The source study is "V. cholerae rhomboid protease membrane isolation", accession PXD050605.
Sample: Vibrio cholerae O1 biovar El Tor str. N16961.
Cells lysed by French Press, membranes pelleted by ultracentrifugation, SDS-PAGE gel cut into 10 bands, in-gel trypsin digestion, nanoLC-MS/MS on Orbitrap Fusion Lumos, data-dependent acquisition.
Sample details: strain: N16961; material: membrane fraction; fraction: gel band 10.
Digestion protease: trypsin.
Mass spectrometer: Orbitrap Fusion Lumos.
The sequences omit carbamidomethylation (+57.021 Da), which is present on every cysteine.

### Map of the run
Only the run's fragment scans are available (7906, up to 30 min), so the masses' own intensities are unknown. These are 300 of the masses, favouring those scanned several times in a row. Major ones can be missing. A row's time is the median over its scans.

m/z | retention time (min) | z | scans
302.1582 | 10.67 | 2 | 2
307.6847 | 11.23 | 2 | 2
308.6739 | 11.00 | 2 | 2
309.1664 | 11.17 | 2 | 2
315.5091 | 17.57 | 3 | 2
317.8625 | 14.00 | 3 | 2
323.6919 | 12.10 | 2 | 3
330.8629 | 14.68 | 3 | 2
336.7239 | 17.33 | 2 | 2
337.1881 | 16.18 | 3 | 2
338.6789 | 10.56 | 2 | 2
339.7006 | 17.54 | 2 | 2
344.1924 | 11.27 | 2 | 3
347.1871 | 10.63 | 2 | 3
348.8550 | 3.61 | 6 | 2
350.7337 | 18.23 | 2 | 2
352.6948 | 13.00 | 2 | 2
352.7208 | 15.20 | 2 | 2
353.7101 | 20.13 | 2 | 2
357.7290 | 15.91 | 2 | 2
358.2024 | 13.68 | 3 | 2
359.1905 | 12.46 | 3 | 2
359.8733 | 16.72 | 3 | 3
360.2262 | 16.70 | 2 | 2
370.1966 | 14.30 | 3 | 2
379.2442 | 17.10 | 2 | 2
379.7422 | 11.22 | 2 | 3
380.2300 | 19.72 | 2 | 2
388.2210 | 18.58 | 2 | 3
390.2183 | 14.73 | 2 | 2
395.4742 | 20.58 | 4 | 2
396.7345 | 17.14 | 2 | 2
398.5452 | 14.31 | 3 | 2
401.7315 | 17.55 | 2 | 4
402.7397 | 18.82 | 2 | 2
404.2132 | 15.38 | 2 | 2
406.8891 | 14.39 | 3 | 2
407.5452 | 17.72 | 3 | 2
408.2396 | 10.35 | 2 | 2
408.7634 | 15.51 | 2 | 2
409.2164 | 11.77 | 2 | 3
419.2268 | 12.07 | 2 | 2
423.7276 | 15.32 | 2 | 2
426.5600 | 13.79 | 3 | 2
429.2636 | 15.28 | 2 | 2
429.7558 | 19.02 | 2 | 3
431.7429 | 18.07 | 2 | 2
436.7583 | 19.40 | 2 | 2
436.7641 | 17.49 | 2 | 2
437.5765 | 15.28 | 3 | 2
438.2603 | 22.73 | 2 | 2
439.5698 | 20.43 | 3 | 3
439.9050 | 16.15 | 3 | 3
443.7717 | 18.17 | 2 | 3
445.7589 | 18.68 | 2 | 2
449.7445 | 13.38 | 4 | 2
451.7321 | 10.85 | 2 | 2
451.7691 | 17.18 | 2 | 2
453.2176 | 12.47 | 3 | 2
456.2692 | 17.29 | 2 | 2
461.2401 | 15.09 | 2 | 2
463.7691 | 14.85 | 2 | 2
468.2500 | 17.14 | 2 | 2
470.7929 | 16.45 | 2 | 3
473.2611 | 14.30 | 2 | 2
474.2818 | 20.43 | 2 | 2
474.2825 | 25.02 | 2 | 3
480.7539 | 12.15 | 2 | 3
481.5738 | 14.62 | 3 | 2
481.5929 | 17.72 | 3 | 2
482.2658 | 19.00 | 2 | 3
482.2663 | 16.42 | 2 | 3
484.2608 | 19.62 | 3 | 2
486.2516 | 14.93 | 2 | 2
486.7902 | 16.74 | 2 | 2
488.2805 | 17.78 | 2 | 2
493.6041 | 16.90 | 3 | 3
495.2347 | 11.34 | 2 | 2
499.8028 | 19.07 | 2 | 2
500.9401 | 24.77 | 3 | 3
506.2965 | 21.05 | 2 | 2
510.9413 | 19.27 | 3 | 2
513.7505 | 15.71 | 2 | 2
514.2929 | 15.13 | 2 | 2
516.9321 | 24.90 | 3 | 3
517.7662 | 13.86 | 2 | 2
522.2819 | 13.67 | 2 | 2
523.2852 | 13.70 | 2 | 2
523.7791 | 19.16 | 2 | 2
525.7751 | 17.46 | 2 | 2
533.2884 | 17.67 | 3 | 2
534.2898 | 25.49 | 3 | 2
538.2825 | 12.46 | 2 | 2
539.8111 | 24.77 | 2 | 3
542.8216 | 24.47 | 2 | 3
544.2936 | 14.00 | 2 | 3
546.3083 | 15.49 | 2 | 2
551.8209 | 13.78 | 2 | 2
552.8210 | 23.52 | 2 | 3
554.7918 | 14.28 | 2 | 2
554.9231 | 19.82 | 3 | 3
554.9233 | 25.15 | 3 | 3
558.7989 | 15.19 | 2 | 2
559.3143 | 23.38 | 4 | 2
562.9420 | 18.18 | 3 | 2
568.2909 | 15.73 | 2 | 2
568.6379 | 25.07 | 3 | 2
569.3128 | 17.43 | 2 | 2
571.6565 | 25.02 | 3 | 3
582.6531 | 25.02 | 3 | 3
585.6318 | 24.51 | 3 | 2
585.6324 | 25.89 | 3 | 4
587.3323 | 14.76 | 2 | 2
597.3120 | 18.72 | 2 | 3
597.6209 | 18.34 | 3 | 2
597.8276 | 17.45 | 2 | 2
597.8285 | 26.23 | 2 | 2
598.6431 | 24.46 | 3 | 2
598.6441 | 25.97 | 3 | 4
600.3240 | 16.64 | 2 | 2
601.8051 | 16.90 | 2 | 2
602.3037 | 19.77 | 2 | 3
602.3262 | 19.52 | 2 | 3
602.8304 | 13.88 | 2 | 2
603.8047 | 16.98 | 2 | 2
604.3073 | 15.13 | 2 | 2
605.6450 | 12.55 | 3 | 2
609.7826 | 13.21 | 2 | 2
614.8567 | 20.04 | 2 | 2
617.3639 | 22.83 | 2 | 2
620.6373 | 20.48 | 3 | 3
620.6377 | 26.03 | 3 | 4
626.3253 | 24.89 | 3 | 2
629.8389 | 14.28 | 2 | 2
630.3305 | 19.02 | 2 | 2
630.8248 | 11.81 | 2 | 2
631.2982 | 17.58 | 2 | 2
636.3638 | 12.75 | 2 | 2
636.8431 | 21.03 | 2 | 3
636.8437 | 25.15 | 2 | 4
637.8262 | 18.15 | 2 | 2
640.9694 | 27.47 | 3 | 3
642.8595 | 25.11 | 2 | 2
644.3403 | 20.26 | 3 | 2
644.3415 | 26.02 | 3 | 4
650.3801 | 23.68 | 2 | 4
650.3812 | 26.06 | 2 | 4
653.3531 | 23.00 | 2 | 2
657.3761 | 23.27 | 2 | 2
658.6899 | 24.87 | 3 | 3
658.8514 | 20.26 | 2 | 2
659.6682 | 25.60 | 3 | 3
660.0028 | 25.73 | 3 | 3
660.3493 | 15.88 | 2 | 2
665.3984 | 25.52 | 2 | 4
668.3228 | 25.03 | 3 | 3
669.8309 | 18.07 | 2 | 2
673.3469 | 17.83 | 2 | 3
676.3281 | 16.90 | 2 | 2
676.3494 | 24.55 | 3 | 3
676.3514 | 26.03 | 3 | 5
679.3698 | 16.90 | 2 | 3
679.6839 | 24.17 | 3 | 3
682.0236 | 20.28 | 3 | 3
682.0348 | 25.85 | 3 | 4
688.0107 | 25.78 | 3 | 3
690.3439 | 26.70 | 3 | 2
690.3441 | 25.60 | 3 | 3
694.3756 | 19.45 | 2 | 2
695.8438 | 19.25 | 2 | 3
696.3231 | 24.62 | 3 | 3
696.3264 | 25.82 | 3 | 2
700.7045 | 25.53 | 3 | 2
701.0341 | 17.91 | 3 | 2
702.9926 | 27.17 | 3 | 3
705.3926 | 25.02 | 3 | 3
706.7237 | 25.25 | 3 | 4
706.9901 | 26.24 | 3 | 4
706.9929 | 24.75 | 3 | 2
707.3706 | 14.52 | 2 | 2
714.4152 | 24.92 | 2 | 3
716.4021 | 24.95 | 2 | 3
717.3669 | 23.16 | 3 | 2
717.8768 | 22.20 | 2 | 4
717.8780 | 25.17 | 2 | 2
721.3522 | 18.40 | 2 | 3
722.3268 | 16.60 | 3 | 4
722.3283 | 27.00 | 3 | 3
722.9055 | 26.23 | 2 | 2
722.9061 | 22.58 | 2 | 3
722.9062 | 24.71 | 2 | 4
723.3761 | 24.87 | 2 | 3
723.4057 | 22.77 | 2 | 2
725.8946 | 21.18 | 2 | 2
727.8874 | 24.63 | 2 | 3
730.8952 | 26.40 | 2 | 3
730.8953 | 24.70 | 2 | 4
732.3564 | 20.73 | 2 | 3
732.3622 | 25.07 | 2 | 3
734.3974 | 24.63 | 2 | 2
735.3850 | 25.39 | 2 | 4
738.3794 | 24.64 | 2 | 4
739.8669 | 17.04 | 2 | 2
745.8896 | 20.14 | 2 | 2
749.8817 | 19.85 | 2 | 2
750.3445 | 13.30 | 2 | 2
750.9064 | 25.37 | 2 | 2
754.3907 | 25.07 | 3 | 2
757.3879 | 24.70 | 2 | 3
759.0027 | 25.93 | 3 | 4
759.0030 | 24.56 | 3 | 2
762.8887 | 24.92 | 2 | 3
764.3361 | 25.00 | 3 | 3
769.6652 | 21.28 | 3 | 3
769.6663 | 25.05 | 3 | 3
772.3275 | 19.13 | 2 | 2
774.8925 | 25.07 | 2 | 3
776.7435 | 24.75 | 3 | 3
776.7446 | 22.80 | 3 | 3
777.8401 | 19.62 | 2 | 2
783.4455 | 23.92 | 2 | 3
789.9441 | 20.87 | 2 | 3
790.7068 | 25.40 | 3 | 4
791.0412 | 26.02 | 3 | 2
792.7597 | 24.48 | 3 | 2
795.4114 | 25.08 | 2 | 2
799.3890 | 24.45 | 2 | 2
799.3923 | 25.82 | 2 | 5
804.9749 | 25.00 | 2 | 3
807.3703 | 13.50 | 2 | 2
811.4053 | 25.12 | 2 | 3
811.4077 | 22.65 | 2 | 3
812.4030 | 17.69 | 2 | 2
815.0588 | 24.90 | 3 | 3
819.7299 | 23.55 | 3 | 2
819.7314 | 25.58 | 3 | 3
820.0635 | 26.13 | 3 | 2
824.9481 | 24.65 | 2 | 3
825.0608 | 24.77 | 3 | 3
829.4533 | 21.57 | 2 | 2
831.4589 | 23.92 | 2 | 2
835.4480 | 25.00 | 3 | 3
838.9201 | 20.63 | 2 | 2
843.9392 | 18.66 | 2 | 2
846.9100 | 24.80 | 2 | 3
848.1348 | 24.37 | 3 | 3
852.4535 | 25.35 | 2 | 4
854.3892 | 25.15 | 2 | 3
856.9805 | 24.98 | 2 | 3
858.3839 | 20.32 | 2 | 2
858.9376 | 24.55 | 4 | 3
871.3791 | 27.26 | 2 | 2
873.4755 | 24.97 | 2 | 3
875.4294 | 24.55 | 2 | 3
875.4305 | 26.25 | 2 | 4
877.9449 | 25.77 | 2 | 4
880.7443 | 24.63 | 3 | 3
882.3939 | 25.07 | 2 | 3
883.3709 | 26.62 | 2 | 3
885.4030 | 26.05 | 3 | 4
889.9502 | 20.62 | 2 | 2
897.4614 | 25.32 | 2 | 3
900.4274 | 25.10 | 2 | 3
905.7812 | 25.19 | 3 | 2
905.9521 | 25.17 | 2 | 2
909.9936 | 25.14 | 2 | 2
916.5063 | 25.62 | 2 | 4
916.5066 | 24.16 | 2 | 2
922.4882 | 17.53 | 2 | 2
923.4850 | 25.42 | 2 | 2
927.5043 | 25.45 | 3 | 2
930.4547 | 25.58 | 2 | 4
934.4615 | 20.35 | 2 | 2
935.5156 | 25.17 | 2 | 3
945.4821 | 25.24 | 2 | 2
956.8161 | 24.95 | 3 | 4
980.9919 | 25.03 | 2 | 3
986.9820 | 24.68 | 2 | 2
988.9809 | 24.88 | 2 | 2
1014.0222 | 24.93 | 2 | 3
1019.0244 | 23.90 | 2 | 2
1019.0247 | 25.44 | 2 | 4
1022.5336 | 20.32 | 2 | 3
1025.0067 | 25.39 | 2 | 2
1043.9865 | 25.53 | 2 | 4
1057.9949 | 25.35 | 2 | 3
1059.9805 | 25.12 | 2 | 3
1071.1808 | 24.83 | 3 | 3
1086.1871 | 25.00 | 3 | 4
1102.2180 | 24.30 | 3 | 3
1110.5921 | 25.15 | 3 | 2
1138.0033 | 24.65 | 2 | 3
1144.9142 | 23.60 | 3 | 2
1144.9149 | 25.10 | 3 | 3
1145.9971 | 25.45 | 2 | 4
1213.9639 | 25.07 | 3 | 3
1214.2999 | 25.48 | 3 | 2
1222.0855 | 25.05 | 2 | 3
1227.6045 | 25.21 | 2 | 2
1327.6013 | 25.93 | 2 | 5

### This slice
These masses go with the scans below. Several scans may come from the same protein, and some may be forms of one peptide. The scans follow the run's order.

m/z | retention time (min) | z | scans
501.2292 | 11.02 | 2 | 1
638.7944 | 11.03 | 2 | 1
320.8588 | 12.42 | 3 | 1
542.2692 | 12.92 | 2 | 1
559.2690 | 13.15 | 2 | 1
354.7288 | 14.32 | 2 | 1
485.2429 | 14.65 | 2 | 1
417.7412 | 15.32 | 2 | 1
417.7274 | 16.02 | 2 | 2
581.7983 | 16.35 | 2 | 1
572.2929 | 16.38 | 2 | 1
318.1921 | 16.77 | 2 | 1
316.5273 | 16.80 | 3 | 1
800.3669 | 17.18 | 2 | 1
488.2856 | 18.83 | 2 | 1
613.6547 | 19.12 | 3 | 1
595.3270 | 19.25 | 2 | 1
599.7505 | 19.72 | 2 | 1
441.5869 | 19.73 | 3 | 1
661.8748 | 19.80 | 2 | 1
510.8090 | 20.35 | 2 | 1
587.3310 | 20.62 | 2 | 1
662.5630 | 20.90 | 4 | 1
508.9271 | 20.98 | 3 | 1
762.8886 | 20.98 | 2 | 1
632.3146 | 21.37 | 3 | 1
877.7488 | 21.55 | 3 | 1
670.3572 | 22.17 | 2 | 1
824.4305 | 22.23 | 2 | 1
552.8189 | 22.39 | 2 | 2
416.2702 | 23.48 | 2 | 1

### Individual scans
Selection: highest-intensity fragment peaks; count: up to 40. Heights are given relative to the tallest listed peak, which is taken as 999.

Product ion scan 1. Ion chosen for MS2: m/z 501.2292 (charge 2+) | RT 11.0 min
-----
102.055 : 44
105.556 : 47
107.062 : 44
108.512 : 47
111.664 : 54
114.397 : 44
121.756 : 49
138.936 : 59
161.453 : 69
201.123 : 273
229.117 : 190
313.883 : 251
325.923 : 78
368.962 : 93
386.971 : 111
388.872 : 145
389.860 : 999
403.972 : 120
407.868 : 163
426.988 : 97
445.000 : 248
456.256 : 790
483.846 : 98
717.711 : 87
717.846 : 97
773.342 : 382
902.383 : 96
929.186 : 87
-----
Best match: VESDDPPSR
ID confidence: more likely than not
Alternative assignments: none
Fragment assignments: 456.256 = y(4) | 773.342 = y(7) | 201.123 = a(2) | 229.117 = b(2) | 902.383 = y(8) | 102.055 = immonium E

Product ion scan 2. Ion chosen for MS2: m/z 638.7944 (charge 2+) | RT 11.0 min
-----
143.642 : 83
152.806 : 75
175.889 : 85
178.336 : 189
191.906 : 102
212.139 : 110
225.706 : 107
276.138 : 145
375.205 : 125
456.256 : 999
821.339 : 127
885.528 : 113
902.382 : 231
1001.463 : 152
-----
Best match: M(+15.99)KVESDDPPSR
ID confidence: highly likely
Alternative assignments: none
Fragment assignments: 456.256 = y(4) | 902.382 = y(8) | 1001.463 = y(9) | 276.138 = b(2) | 821.339 = b(7) | 375.205 = b(3) | 212.139 = b(2)-CH4SO

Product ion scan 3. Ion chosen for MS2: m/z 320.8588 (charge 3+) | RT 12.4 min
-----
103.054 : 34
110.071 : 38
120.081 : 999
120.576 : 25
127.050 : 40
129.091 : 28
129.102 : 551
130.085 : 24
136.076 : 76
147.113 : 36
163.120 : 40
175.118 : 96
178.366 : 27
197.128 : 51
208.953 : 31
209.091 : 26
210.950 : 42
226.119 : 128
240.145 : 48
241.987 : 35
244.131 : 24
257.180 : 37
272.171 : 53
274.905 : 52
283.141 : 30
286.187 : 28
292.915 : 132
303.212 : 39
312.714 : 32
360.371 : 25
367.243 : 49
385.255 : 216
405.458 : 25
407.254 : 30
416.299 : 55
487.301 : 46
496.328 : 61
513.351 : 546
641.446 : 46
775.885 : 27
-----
Best match: FGDKPLRK
ID confidence: almost certain
Alternative assignments: none
Fragment assignments: 120.081 = immonium F | 129.102 = y(1)-H2O | 513.351 = y(4) | 496.328 = y(4)-NH3 | 416.299 = y(3) | 367.243 = int PLR | 641.446 = y(5) | 303.212 = y(2) | 257.180 = y(4)^2+ | 147.113 = y(1) | 312.714 = y(5)-NH3^2+ | 407.254 = y(7)^2+ | 286.187 = y(2)-NH3 | 130.085 = y(1)-NH3 | 244.131 = int DK

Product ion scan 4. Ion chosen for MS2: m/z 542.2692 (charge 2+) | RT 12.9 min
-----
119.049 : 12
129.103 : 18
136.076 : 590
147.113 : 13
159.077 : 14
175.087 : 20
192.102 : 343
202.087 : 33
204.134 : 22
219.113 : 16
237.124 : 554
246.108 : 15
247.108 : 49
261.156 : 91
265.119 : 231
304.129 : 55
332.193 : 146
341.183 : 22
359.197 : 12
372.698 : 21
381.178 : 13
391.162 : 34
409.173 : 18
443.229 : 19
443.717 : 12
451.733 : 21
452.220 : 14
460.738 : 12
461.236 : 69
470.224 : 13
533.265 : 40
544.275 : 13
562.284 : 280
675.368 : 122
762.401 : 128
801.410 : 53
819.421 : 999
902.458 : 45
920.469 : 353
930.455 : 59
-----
Best match: YTGSITEAGGK
ID confidence: almost certain
Alternative assignments: none
Fragment assignments: 819.421 = y(9) | 136.076 = immonium Y | 237.124 = a(2) | 920.469 = y(10) | 562.284 = y(6) | 265.119 = b(2) | 332.193 = y(4) | 762.401 = y(8) | 675.368 = y(7) | 261.156 = y(3) | 461.236 = y(5) | 304.129 = b(3)-H2O | 801.410 = y(9)-H2O | 247.108 = b(2)-H2O | 902.458 = y(10)-H2O | 533.265 = precursor-H2O^2+ | 391.162 = b(4)-H2O | 204.134 = y(2) | 372.698 = y(8)-H2O^2+ | 451.733 = y(10)-H2O^2+ | 443.229 = y(5)-H2O | 409.173 = b(4) | 129.103 = y(1)-H2O | 246.108 = int TGS | 159.077 = int TG | 452.220 = y(10)-NH3^2+ | 381.178 = a(4) | 147.113 = y(1) | 544.275 = y(6)-H2O | 460.738 = y(10)^2+

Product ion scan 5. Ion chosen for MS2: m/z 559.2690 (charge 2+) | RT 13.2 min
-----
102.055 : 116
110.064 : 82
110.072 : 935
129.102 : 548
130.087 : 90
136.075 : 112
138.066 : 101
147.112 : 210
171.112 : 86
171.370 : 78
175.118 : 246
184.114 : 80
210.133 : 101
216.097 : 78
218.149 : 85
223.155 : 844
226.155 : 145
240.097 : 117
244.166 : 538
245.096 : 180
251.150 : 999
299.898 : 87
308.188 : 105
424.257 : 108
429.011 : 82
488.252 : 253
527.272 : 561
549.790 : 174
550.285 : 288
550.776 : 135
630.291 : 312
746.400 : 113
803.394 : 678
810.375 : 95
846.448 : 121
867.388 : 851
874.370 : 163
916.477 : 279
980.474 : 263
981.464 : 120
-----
Best match: HLSEYPM(+15.99)PK
ID confidence: almost certain
Alternative assignments: none
Fragment assignments: 251.150 = b(2) | 110.072 = immonium H | 867.388 = y(7) | 223.155 = a(2) | 803.394 = y(7)-CH4SO | 527.272 = precursor-CH4SO^2+ | 129.102 = y(1)-H2O | 244.166 = y(2) | 630.291 = b(5) | 916.477 = y(8)-CH4SO | 980.474 = y(8) | 488.252 = y(4) | 147.112 = y(1) | 245.096 = int PM(+15.99) | 874.370 = b(7) | 226.155 = y(2)-H2O | 102.055 = immonium E | 136.075 = immonium Y | 424.257 = y(4)-CH4SO | 810.375 = b(7)-CH4SO | 130.087 = y(1)-NH3

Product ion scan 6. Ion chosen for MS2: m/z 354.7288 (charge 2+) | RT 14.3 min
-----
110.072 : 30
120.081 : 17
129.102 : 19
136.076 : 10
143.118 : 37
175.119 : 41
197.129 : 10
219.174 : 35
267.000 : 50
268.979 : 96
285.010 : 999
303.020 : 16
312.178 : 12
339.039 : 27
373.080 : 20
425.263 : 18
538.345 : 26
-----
Best match: no peptide assigned

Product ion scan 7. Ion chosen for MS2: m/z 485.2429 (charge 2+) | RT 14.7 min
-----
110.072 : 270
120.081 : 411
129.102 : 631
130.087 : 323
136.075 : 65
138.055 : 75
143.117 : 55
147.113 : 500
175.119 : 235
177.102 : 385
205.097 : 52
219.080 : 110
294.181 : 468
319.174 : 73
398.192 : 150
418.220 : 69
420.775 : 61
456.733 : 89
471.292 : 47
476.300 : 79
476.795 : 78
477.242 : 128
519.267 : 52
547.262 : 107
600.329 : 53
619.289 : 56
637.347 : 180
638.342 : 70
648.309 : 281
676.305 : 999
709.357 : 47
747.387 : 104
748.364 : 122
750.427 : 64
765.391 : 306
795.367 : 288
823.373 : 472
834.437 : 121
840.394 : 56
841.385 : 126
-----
Best match: GFGREEFK
ID confidence: almost certain
Alternative assignments: none
Fragment assignments: 676.305 = b(6) | 129.102 = y(1)-H2O | 147.113 = y(1) | 823.373 = b(7) | 294.181 = y(2) | 120.081 = immonium F | 177.102 = a(2) | 130.087 = y(1)-NH3 | 765.391 = y(6) | 648.309 = a(6) | 748.364 = y(6)-NH3 | 547.262 = b(5) | 456.733 = y(7)^2+ | 418.220 = b(4) | 519.267 = a(5) | 205.097 = b(2)

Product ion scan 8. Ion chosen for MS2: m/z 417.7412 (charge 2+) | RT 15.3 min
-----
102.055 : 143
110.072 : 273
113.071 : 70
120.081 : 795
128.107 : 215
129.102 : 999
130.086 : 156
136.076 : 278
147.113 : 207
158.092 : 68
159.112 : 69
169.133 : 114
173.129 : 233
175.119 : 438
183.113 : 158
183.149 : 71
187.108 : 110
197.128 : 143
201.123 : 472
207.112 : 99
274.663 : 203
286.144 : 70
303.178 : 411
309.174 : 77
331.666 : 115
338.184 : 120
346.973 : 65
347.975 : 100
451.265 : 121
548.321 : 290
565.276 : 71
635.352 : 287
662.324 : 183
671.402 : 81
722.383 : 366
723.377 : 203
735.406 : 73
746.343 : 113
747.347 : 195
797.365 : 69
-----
Best match: VSIQLM(+15.99)K
ID confidence: about even
Alternative assignments: none
Fragment assignments: 129.102 = y(1)-H2O | 147.113 = y(1) | 130.086 = y(1)-NH3 | 187.108 = b(2) | 735.406 = y(6) | 159.112 = a(2)

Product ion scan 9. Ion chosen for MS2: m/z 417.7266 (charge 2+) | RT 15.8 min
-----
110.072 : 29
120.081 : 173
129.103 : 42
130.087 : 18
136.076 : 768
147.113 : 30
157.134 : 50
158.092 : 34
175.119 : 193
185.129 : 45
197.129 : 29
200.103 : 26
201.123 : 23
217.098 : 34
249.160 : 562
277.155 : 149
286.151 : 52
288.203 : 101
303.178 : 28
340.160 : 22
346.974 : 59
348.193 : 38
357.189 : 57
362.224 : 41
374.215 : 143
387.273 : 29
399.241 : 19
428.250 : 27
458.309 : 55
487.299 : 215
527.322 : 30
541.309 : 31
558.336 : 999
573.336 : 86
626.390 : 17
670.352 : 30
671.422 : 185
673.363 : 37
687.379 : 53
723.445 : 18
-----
Best match: FNDAVLR
ID confidence: almost certain
Alternative assignments: none
Fragment assignments: 175.119 = y(1) | 120.081 = immonium F | 288.203 = y(2) | 573.336 = y(5) | 458.309 = y(4) | 687.379 = y(6) | 158.092 = y(1)-NH3 | 670.352 = y(6)-NH3 | 387.273 = y(3)
Another precursor seems to contribute: YLALAQR (2+), giving 277.155 = b(2) | 303.178 = y(2) | 348.193 = b(3) | 374.215 = y(3) | 487.299 = y(4) | 558.336 = y(5) | 671.422 = y(6)

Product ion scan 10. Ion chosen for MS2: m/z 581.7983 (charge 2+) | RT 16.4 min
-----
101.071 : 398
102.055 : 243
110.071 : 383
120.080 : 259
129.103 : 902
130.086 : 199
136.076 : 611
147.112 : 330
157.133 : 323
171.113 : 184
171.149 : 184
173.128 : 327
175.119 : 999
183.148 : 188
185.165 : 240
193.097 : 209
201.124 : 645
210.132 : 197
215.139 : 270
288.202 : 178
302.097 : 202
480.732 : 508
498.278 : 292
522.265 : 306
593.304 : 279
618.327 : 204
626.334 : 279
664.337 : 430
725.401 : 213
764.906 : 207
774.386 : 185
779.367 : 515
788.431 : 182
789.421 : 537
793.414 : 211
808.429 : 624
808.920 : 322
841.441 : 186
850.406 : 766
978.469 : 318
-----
Best match: LAQADAAFAER
ID confidence: almost certain
Alternative assignments: none
Fragment assignments: 175.119 = y(1) | 850.406 = y(8) | 779.367 = y(7) | 480.732 = y(9)-H2O^2+ | 664.337 = y(6) | 101.071 = immonium Q | 157.133 = a(2) | 978.469 = y(9) | 522.265 = y(4) | 593.304 = y(5) | 120.080 = immonium F | 102.055 = immonium E

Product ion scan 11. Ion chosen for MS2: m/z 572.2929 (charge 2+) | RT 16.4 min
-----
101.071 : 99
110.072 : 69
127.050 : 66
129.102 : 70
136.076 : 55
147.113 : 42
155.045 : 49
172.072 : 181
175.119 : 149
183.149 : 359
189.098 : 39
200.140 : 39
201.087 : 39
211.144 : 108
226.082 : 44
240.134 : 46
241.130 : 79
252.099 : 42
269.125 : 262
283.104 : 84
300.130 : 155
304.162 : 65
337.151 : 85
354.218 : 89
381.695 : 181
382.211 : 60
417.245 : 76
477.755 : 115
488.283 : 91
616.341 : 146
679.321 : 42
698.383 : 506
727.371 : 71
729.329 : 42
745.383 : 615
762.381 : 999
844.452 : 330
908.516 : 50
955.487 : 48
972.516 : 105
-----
Best match: GNQVEQALER
ID confidence: almost certain
Alternative assignments: none
Fragment assignments: 745.383 = y(6) | 844.452 = y(7) | 172.072 = b(2) | 300.130 = b(3) | 175.119 = y(1) | 616.341 = y(5) | 477.755 = y(8)-H2O^2+ | 972.516 = y(8) | 101.071 = immonium Q | 488.283 = y(4) | 283.104 = b(3)-NH3 | 417.245 = y(3) | 727.371 = y(6)-H2O | 304.162 = y(2) | 155.045 = b(2)-NH3 | 955.487 = y(8)-NH3

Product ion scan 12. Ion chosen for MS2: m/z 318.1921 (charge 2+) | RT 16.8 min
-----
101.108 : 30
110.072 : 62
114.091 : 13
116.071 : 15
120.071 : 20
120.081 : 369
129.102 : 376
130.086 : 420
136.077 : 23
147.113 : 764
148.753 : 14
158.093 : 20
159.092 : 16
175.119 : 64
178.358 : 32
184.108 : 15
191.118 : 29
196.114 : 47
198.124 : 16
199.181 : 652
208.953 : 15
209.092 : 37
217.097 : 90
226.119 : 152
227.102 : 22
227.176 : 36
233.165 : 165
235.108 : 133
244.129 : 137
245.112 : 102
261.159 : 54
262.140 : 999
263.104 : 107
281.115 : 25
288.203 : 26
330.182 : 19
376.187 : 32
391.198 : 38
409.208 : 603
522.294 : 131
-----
Best match: no peptide assigned

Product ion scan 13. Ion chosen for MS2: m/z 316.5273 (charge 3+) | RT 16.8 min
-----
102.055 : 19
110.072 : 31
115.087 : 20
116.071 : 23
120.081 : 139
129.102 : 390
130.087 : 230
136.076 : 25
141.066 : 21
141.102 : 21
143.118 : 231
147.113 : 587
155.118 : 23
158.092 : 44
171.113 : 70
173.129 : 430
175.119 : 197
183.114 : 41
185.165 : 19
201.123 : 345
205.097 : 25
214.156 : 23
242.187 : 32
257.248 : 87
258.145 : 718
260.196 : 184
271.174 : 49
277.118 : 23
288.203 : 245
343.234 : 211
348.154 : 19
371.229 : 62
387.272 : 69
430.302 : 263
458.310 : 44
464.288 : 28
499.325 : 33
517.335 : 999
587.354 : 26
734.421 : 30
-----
Best match: no peptide assigned

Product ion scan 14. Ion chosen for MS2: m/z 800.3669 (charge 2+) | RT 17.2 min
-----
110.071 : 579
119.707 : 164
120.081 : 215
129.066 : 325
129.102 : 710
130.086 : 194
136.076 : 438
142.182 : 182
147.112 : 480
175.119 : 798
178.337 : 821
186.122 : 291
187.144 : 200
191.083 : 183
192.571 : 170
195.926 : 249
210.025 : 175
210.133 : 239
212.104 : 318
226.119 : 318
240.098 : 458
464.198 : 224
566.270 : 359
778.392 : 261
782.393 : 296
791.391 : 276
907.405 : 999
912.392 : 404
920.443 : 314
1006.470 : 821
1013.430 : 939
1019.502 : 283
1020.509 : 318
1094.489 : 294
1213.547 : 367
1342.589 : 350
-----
Best match: not identified

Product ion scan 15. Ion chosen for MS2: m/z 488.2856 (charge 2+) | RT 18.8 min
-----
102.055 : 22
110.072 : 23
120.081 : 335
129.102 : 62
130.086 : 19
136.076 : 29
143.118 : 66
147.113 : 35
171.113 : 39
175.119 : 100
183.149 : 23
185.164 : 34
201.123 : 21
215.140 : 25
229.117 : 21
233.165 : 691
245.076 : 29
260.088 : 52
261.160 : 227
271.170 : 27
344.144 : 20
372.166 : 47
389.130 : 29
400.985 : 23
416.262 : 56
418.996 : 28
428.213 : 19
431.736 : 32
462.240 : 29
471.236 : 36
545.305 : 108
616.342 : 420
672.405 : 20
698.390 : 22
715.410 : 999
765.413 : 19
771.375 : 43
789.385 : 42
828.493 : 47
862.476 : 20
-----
Best match: FIVAEQIR
ID confidence: almost certain
Alternative assignments: none
Fragment assignments: 715.410 = y(6) | 233.165 = a(2) | 616.342 = y(5) | 120.081 = immonium F | 261.160 = b(2) | 545.305 = y(4) | 175.119 = y(1) | 143.118 = int VA-CO | 416.262 = y(3) | 828.493 = y(7) | 171.113 = int VA | 698.390 = y(6)-NH3 | 102.055 = immonium E | 428.213 = int VAEQ

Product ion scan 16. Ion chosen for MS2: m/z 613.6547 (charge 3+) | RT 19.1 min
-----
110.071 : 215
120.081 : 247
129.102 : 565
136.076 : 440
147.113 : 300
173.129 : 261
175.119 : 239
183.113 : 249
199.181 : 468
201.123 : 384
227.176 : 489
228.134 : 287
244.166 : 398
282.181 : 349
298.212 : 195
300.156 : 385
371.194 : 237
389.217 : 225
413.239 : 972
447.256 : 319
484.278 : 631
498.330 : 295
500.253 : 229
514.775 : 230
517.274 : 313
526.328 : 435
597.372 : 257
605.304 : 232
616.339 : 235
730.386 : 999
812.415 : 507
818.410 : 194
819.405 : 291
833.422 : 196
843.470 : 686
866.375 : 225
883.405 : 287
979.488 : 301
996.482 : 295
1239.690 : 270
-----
Best match: NNENKPWIINVQNQK
ID confidence: almost certain
Alternative assignments: none
Fragment assignments: 730.386 = y(6) | 843.470 = y(7) | 129.102 = y(1)-H2O | 517.274 = y(4) | 147.113 = y(1) | 996.482 = b(8) | 883.405 = b(7) | 1239.690 = y(10) | 616.339 = y(5) | 500.253 = y(4)-NH3 | 389.217 = y(3) | 866.375 = b(7)-NH3

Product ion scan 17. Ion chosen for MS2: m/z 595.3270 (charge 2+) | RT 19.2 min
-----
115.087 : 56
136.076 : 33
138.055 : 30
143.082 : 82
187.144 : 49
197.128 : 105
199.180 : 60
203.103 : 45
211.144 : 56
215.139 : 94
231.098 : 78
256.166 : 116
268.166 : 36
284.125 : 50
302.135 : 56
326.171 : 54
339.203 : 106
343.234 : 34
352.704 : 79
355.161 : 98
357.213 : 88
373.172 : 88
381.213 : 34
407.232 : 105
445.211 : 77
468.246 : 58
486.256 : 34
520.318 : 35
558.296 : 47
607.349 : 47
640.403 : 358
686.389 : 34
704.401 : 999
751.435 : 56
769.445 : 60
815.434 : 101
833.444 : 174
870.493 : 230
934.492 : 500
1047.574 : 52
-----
Best match: AAITEPSIM(+15.99)LK
ID confidence: almost certain
Alternative assignments: none
Fragment assignments: 704.401 = y(6) | 934.492 = y(8) | 640.403 = y(6)-CH4SO | 870.493 = y(8)-CH4SO | 833.444 = y(7) | 256.166 = b(3) | 339.203 = b(4)-H2O | 197.128 = int IT-H2O | 407.232 = y(3) | 815.434 = y(7)-H2O | 215.139 = int IT | 357.213 = b(4) | 143.082 = b(2) | 352.704 = y(6)^2+ | 231.098 = int TE | 445.211 = int PSIM(+15.99) | 769.445 = y(7)-CH4SO | 468.246 = b(5)-H2O | 115.087 = a(2) | 1047.574 = y(9) | 187.144 = int IT-CO | 558.296 = int PSIM(+15.99)L | 607.349 = y(5) | 203.103 = int TE-CO | 520.318 = y(4) | 486.256 = b(5) | 343.234 = y(3)-CH4SO | 686.389 = y(6)-H2O

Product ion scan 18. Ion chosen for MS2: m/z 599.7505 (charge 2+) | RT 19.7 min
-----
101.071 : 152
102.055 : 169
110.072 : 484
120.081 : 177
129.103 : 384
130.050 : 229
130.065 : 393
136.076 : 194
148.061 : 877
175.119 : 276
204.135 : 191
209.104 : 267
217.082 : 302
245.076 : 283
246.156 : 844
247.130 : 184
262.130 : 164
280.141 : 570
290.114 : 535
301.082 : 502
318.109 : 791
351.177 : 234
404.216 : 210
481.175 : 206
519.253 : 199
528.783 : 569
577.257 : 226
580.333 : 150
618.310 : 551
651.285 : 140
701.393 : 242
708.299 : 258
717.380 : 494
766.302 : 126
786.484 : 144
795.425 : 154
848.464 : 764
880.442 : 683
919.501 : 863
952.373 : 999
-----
Best match: DEMKFDADVE
ID confidence: almost certain
Alternative assignments: none
Fragment assignments: 952.373 = b(8) | 148.061 = y(1) | 217.082 = a(2) | 245.076 = b(2) | 130.050 = y(1)-H2O | 247.130 = y(2) | 120.081 = immonium F | 102.055 = immonium E | 651.285 = b(5) | 766.302 = b(6)
Another precursor seems to contribute: AAHAFNLLDAR (2+), giving 175.119 = y(1) | 246.156 = y(2) | 280.141 = b(3) | 351.177 = b(4) | 701.393 = y(6) | 848.464 = y(7) | 919.501 = y(8)

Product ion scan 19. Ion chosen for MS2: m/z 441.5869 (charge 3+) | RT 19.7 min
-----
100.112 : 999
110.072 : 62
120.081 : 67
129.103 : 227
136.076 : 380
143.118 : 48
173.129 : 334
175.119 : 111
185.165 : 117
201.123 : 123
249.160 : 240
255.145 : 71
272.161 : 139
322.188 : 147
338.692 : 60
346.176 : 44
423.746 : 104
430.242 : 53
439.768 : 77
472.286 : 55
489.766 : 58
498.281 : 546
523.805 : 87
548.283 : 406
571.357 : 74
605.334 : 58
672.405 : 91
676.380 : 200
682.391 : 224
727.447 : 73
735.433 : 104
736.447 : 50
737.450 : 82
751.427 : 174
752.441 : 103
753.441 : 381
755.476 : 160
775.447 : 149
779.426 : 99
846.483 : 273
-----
Best match: LYSIAVKPEFR
ID confidence: almost certain
Alternative assignments: none
Fragment assignments: 548.283 = y(4) | 136.076 = immonium Y | 846.483 = y(7) | 249.160 = a(2) | 676.380 = y(5) | 775.447 = y(6) | 322.188 = y(2) | 272.161 = int SIA | 175.119 = y(1) | 423.746 = y(7)^2+ | 523.805 = y(9)^2+ | 120.081 = immonium F | 338.692 = y(5)^2+ | 605.334 = y(10)^2+ | 346.176 = b(3)-H2O

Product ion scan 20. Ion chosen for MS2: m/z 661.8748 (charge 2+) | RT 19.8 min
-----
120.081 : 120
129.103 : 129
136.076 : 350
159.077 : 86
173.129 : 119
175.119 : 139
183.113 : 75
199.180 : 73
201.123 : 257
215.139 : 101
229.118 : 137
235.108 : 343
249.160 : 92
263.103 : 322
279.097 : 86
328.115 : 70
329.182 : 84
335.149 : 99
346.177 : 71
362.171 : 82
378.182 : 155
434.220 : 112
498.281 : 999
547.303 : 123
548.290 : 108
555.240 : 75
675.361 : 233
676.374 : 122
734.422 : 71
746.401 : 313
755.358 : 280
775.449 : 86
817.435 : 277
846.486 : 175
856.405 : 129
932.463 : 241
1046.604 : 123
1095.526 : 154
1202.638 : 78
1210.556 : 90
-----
Same neutral mass as scan 19, in a different charge state and at about the same time. The peaks in common include scan 19's y(1), y(4), y(5), y(6) and y(7).
Best match: LYSIAVKPEFR
ID confidence: almost certain
Alternative assignments: none
Fragment assignments: 136.076 = immonium Y | 846.486 = y(7) | 175.119 = y(1) | 1046.604 = y(9) | 676.374 = y(5) | 120.081 = immonium F | 548.290 = y(4) | 249.160 = a(2) | 775.449 = y(6) | 346.177 = b(3)-H2O

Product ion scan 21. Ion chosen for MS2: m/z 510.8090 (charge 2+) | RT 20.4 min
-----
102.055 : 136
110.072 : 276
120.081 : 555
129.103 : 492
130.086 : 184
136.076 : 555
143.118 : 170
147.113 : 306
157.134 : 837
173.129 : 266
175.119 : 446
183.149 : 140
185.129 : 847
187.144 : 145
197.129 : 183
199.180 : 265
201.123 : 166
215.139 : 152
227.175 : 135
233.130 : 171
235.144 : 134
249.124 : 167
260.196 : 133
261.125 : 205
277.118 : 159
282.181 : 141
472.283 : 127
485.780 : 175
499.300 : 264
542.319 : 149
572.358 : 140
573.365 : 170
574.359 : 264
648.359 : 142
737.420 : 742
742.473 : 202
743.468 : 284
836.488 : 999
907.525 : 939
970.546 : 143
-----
Best match: IAVYNSILK
ID confidence: almost certain
Alternative assignments: none
Fragment assignments: 836.488 = y(7) | 907.525 = y(8) | 185.129 = b(2) | 157.134 = a(2) | 737.420 = y(6) | 136.076 = immonium Y | 129.103 = y(1)-H2O | 147.113 = y(1) | 173.129 = int SI-CO | 199.180 = int IL-CO | 574.359 = y(5) | 130.086 = y(1)-NH3 | 201.123 = int SI | 227.175 = int IL | 260.196 = y(2)

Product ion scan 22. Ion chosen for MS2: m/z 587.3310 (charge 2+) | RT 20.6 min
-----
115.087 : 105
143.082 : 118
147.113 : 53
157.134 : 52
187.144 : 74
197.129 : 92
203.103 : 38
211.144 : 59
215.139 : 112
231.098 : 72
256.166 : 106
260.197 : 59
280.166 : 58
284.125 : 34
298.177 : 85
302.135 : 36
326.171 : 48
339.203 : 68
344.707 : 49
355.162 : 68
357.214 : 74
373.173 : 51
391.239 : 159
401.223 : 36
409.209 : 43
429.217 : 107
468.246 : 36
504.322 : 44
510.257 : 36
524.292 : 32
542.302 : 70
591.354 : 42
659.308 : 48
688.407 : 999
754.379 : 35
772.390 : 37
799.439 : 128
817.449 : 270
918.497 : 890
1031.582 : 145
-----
Relative to scan 17, this peptide measures about 15.99 Da lighter. The peaks in common include that scan's b(2), b(3) and b(4). Shifted by that mass, divided by the ion's charge: that scan's y(3) to 391.239, y(4) to 504.322, y(5) to 591.354, y(6) to 688.407, y(6)^2+ to 344.707.
Best match: AAITEPSIMLK
ID confidence: almost certain
Alternative assignments: none
Fragment assignments: 688.407 = y(6) | 918.497 = y(8) | 817.449 = y(7) | 391.239 = y(3) | 1031.582 = y(9) | 799.439 = y(7)-H2O | 143.082 = b(2) | 215.139 = int IT | 429.217 = int PSIM | 256.166 = b(3) | 115.087 = a(2) | 197.129 = int IT-H2O | 298.177 = int PSI | 187.144 = int IT-CO | 357.214 = b(4) | 231.098 = int TE | 542.302 = int PSIML | 339.203 = b(4)-H2O | 260.197 = y(2) | 280.166 = int PSI-H2O | 147.113 = y(1) | 344.707 = y(6)^2+ | 504.322 = y(4) | 591.354 = y(5) | 203.103 = int TE-CO | 468.246 = b(5)-H2O

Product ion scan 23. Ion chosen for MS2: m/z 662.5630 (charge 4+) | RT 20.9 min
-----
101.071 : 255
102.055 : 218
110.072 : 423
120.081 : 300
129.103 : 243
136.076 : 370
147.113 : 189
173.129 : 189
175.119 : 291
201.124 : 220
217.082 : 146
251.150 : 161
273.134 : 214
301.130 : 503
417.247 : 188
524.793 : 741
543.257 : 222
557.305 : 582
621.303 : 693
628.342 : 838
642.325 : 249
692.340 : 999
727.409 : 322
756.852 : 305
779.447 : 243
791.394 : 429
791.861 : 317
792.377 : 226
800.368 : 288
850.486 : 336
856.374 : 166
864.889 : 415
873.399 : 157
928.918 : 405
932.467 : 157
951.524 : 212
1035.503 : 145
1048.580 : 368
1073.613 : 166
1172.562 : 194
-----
Best match: HYEIVFM(+15.99)VHPDQSEQVAGM(+15.99)IER
ID confidence: almost certain
Alternative assignments: none
Fragment assignments: 692.340 = y(6) | 628.342 = y(6)-CH4SO | 621.303 = y(5) | 557.305 = y(5)-CH4SO | 301.130 = b(2) | 110.072 = immonium H | 864.889 = b(14)^2+ | 928.918 = b(15)^2+ | 136.076 = immonium Y | 727.409 = y(7)-CH4SO | 791.861 = b(13)-NH3^2+ | 756.852 = b(12)^2+ | 120.081 = immonium F | 175.119 = y(1) | 800.368 = b(13)^2+ | 101.071 = immonium Q | 642.325 = b(5) | 543.257 = b(4) | 102.055 = immonium E | 273.134 = a(2) | 1172.562 = b(9) | 417.247 = y(3) | 856.374 = b(14)-NH3^2+ | 217.082 = int SE | 1035.503 = b(8)

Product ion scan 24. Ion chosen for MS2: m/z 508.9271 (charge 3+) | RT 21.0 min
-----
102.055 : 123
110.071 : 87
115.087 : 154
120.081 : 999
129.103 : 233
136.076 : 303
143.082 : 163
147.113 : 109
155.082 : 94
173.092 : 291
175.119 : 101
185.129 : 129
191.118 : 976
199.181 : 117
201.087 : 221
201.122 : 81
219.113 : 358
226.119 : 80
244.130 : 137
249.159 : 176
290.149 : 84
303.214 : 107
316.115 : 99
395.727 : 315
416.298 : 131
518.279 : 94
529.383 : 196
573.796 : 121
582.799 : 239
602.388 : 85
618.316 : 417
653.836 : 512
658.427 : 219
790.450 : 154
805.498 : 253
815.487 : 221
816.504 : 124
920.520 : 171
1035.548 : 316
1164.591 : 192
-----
Best match: AFAAEDDFEIIRK
ID confidence: almost certain
Alternative assignments: none
Fragment assignments: 120.081 = immonium F | 191.118 = a(2) | 653.836 = y(11)^2+ | 618.316 = y(10)^2+ | 219.113 = b(2) | 1035.548 = y(8) | 173.092 = int AE-CO | 805.498 = y(6) | 582.799 = y(9)^2+ | 129.103 = y(1)-H2O | 201.087 = int AE | 658.427 = y(5) | 529.383 = y(4) | 1164.591 = y(9) | 920.520 = y(7) | 143.082 = int AA | 115.087 = int AA-CO | 416.298 = y(3) | 102.055 = immonium E | 573.796 = y(9)-H2O^2+ | 147.113 = y(1) | 303.214 = y(2) | 316.115 = int AED | 518.279 = y(8)^2+ | 290.149 = b(3)

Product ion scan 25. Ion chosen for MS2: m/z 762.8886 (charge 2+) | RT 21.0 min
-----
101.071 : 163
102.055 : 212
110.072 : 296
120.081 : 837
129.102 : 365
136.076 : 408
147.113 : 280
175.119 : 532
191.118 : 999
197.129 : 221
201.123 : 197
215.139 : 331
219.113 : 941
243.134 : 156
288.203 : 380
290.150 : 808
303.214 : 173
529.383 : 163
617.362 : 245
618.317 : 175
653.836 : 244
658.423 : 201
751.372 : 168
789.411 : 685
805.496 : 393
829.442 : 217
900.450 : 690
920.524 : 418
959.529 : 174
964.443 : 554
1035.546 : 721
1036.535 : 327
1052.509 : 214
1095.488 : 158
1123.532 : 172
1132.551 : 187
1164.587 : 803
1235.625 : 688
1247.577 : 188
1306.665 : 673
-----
Same neutral mass as scan 24, at another charge and at about the same time. Shared peaks include that scan's y(4), y(5), y(6), y(7), y(8), y(9), y(10)^2+ and y(11)^2+.
Best match: AFAAEDDFEIIRK
ID confidence: almost certain
Alternative assignments: none
Fragment assignments: 191.118 = a(2) | 219.113 = b(2) | 120.081 = immonium F | 290.150 = b(3) | 1164.587 = y(9) | 1035.546 = y(8) | 1235.625 = y(10) | 1306.665 = y(11) | 920.524 = y(7) | 805.496 = y(6) | 129.102 = y(1)-H2O | 215.139 = int EI-CO | 147.113 = y(1) | 653.836 = y(11)^2+ | 102.055 = immonium E | 658.423 = y(5) | 618.317 = y(10)^2+ | 303.214 = y(2) | 529.383 = y(4) | 243.134 = int EI

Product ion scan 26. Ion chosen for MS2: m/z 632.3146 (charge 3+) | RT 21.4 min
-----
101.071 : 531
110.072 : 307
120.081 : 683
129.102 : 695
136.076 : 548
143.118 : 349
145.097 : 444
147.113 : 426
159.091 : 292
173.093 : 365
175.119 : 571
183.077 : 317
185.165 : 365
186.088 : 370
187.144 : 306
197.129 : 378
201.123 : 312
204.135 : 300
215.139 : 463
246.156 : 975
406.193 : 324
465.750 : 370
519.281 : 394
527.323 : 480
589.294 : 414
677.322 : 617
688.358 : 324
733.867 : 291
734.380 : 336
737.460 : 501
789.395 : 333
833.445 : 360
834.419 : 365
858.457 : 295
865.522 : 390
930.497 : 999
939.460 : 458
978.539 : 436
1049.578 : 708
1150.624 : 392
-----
Best match: TAQQIADDLGGHVLDDAR
ID confidence: highly likely
Alternative assignments: none
Fragment assignments: 246.156 = y(2) | 677.322 = y(13)^2+ | 175.119 = y(1) | 101.071 = immonium Q | 939.460 = y(9) | 145.097 = a(2) | 589.294 = y(5) | 173.093 = b(2) | 688.358 = y(6) | 110.072 = immonium H | 733.867 = y(14)^2+

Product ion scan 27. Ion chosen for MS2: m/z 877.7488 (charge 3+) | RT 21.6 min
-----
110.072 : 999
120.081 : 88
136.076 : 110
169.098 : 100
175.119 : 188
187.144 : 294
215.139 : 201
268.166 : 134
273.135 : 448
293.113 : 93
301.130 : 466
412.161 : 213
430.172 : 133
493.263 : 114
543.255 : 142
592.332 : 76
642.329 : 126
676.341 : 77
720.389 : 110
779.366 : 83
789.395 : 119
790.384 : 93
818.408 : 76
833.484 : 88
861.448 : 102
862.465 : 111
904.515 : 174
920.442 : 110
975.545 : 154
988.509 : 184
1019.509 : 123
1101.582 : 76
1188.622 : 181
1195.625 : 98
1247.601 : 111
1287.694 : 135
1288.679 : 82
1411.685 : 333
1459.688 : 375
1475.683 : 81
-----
Compared with scan 23, this peptide measures about 16.00 Da lighter. Recurring here: that scan's b(2), b(4), b(5) and y(1). Shifted by that mass: that scan's y(6) to 676.341.
Best match: HYEIVFM(+15.99)VHPDQSEQVAGMIER
ID confidence: about even
Alternative assignments: HYEIVFMVHPDQSEQVAGM(+15.99)IER (less likely); HYEIVFMVH(+15.99)PDQSEQVAGMIER (less likely)
Fragment assignments (best match): 110.072 = immonium H | 301.130 = b(2) | 273.135 = a(2) | 1459.688 = y(13) | 412.161 = b(3)-H2O | 175.119 = y(1) | 543.255 = b(4) | 430.172 = b(3) | 642.329 = b(5) | 789.395 = b(6) | 1247.601 = y(11) | 136.076 = immonium Y | 293.113 = int YE | 120.081 = immonium F | 676.341 = y(6)

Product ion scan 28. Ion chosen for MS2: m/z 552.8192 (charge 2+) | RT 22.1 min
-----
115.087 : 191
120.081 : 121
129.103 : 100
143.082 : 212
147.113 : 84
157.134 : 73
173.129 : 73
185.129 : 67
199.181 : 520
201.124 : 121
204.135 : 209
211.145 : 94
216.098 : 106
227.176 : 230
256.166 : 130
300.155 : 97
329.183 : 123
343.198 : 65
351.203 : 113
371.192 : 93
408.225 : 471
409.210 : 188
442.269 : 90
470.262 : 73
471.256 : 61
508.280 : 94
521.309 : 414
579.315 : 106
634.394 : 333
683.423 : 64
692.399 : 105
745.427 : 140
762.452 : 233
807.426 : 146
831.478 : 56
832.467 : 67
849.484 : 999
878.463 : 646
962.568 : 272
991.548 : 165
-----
Best match: AALSQIIGFGK
ID confidence: highly likely
Alternative assignments: none
Fragment assignments: 849.484 = y(8) | 199.181 = int II-CO | 408.225 = y(4) | 521.309 = y(5) | 634.394 = y(6) | 962.568 = y(9) | 762.452 = y(7) | 227.176 = int II | 143.082 = b(2) | 204.135 = y(2) | 115.087 = a(2) | 745.427 = y(7)-NH3 | 256.166 = b(3) | 329.183 = int LSQ | 120.081 = immonium F | 201.124 = int LS | 351.203 = y(3) | 216.098 = int SQ | 129.103 = y(1)-H2O | 442.269 = int LSQI | 147.113 = y(1) | 173.129 = int LS-CO | 157.134 = int AL-CO | 185.129 = int AL | 343.198 = b(4) | 471.256 = b(5) | 831.478 = y(8)-H2O

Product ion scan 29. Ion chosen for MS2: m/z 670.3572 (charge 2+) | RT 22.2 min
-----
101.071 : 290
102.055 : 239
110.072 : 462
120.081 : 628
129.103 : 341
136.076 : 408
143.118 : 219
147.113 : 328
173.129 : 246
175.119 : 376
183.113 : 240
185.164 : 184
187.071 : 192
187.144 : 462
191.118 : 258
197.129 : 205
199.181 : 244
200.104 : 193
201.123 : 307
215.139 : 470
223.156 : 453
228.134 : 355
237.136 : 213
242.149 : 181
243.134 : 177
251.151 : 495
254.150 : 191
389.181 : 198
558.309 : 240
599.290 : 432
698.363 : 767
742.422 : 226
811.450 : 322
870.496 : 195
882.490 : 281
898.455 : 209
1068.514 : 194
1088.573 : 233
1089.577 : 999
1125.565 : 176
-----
Best match: TIVQTLSEYASK
ID confidence: highly likely
Alternative assignments: none
Fragment assignments: 215.139 = b(2) | 187.144 = a(2) | 136.076 = immonium Y | 129.103 = y(1)-H2O | 147.113 = y(1) | 101.071 = immonium Q | 102.055 = immonium E | 1088.573 = b(10)-H2O | 898.455 = y(8) | 197.129 = b(2)-H2O | 1125.565 = y(10)

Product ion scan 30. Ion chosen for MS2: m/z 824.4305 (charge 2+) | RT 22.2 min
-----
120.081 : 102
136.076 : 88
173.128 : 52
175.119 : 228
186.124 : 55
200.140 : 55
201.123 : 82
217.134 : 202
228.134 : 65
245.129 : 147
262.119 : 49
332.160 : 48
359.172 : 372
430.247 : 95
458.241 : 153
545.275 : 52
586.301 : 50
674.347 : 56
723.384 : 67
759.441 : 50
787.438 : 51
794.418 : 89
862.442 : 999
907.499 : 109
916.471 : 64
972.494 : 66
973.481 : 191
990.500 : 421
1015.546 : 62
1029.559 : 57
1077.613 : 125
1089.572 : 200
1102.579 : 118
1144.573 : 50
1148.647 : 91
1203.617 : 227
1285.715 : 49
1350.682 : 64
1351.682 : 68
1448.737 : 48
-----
Best match: ISPFNVQPFNTVER
ID confidence: almost certain
Alternative assignments: none
Fragment assignments: 862.442 = y(7) | 990.500 = y(8) | 359.172 = int PFN | 175.119 = y(1) | 1203.617 = y(10) | 217.134 = int PF-CO | 1089.572 = y(9) | 973.481 = y(8)-NH3 | 458.241 = int PFNV | 245.129 = int PF | 120.081 = immonium F | 201.123 = b(2) | 1351.682 = y(11) 13C | 972.494 = y(8)-H2O | 228.134 = int VQ | 1350.682 = y(11) | 200.140 = int VQ-CO | 173.128 = a(2) | 586.301 = int PFNVQ | 1144.573 = b(10) | 262.119 = int FN | 332.160 = int SPF

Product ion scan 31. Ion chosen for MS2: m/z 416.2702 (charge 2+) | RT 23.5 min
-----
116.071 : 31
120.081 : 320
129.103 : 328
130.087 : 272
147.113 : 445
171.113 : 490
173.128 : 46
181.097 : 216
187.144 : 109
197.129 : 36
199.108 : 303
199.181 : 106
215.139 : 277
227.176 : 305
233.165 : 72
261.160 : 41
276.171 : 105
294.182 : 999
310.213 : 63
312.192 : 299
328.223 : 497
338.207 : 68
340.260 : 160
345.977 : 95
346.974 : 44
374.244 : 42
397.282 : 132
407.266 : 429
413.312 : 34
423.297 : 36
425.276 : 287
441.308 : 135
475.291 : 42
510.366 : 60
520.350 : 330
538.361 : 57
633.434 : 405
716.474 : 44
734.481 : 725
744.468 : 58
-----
Best match: not identified

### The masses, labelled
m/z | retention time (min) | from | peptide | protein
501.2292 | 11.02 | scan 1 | VESDDPPSR (uncertain) | zipA, if the peptide is right
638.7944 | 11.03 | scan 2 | M(+15.99)KVESDDPPSR | zipA
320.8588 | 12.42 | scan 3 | FGDKPLRK | zipA
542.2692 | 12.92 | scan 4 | YTGSITEAGGK | rpsF
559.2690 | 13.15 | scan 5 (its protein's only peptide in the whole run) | HLSEYPM(+15.99)PK | Cytochrome b (Q9KUE7) (rests on one peptide)
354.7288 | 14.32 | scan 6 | not assigned | -
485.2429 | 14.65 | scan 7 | GFGREEFK | glyA2
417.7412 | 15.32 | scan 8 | VSIQLM(+15.99)K (uncertain) | Bifunctional aspartokinase/homoserine dehydrogenase (Q9KPK3), if the peptide is right
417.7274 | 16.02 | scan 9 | FNDAVLR | rpsF
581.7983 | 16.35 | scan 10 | LAQADAAFAER | Bifunctional aspartokinase/homoserine dehydrogenase (Q9KPK3)
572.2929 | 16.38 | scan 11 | GNQVEQALER | glyA2
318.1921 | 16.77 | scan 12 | not assigned | -
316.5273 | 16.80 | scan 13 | not assigned | -
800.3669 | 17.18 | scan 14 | not assigned | -
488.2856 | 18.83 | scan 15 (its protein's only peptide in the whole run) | FIVAEQIR | rfbA (rests on one peptide)
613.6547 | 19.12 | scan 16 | NNENKPWIINVQNQK | ParA family protein (Q9KKJ2)
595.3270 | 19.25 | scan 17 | AAITEPSIM(+15.99)LK | rpsF
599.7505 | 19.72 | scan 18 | DEMKFDADVE | rpsF
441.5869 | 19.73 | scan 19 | LYSIAVKPEFR | Acetyltransferase, GNAT family (Q9KPN4)
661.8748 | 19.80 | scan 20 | LYSIAVKPEFR | Acetyltransferase, GNAT family (Q9KPN4)
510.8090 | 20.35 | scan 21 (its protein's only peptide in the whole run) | IAVYNSILK | Aspartate ammonia-lyase (Q9KNN3) (rests on one peptide)
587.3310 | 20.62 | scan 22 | AAITEPSIMLK | rpsF
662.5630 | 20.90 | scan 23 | HYEIVFM(+15.99)VHPDQSEQVAGM(+15.99)IER | rpsF
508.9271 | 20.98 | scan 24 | AFAAEDDFEIIRK | zipA
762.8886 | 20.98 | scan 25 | AFAAEDDFEIIRK | zipA
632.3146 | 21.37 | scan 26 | TAQQIADDLGGHVLDDAR | zipA
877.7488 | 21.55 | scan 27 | HYEIVFM(+15.99)VHPDQSEQVAGMIER (site uncertain) | rpsF
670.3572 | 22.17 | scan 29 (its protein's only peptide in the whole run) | TIVQTLSEYASK | flhA (rests on one peptide)
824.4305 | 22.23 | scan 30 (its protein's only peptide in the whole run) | ISPFNVQPFNTVER | Peptide ABC transporter, periplasmic peptide-binding protein (Q9KRG2) (rests on one peptide)
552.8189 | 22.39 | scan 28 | AALSQIIGFGK | Acetyltransferase, GNAT family (Q9KPN4)
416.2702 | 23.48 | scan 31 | not assigned | -

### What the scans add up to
- Scans 2, 3, 24, 25 and 26: 4 peptides of Cell division protein ZipA (zipA, Q9KTD2). These scans cover residues 35-66 and 249-266 of its 291 residues. Scan 1 may belong here too.
- Scans 4, 9, 17, 18, 22, 23 and 27: 5 peptides of Small ribosomal subunit protein bS6 (rpsF, Q9KUZ2). These scans cover residues 3-35, 80-86, 94-104 and 113-122 of its 122 residues.
- Scans 7 and 11: 2 peptides of Serine hydroxymethyltransferase 2 (glyA2, Q9KMP4). These scans cover residues 343-352 and 386-393 of its 435 residues.
- Scans 19, 20 and 28: 2 peptides of Acetyltransferase, GNAT family (VC_2332, Q9KPN4). These scans cover residues 69-79 and 340-350 of its 363 residues.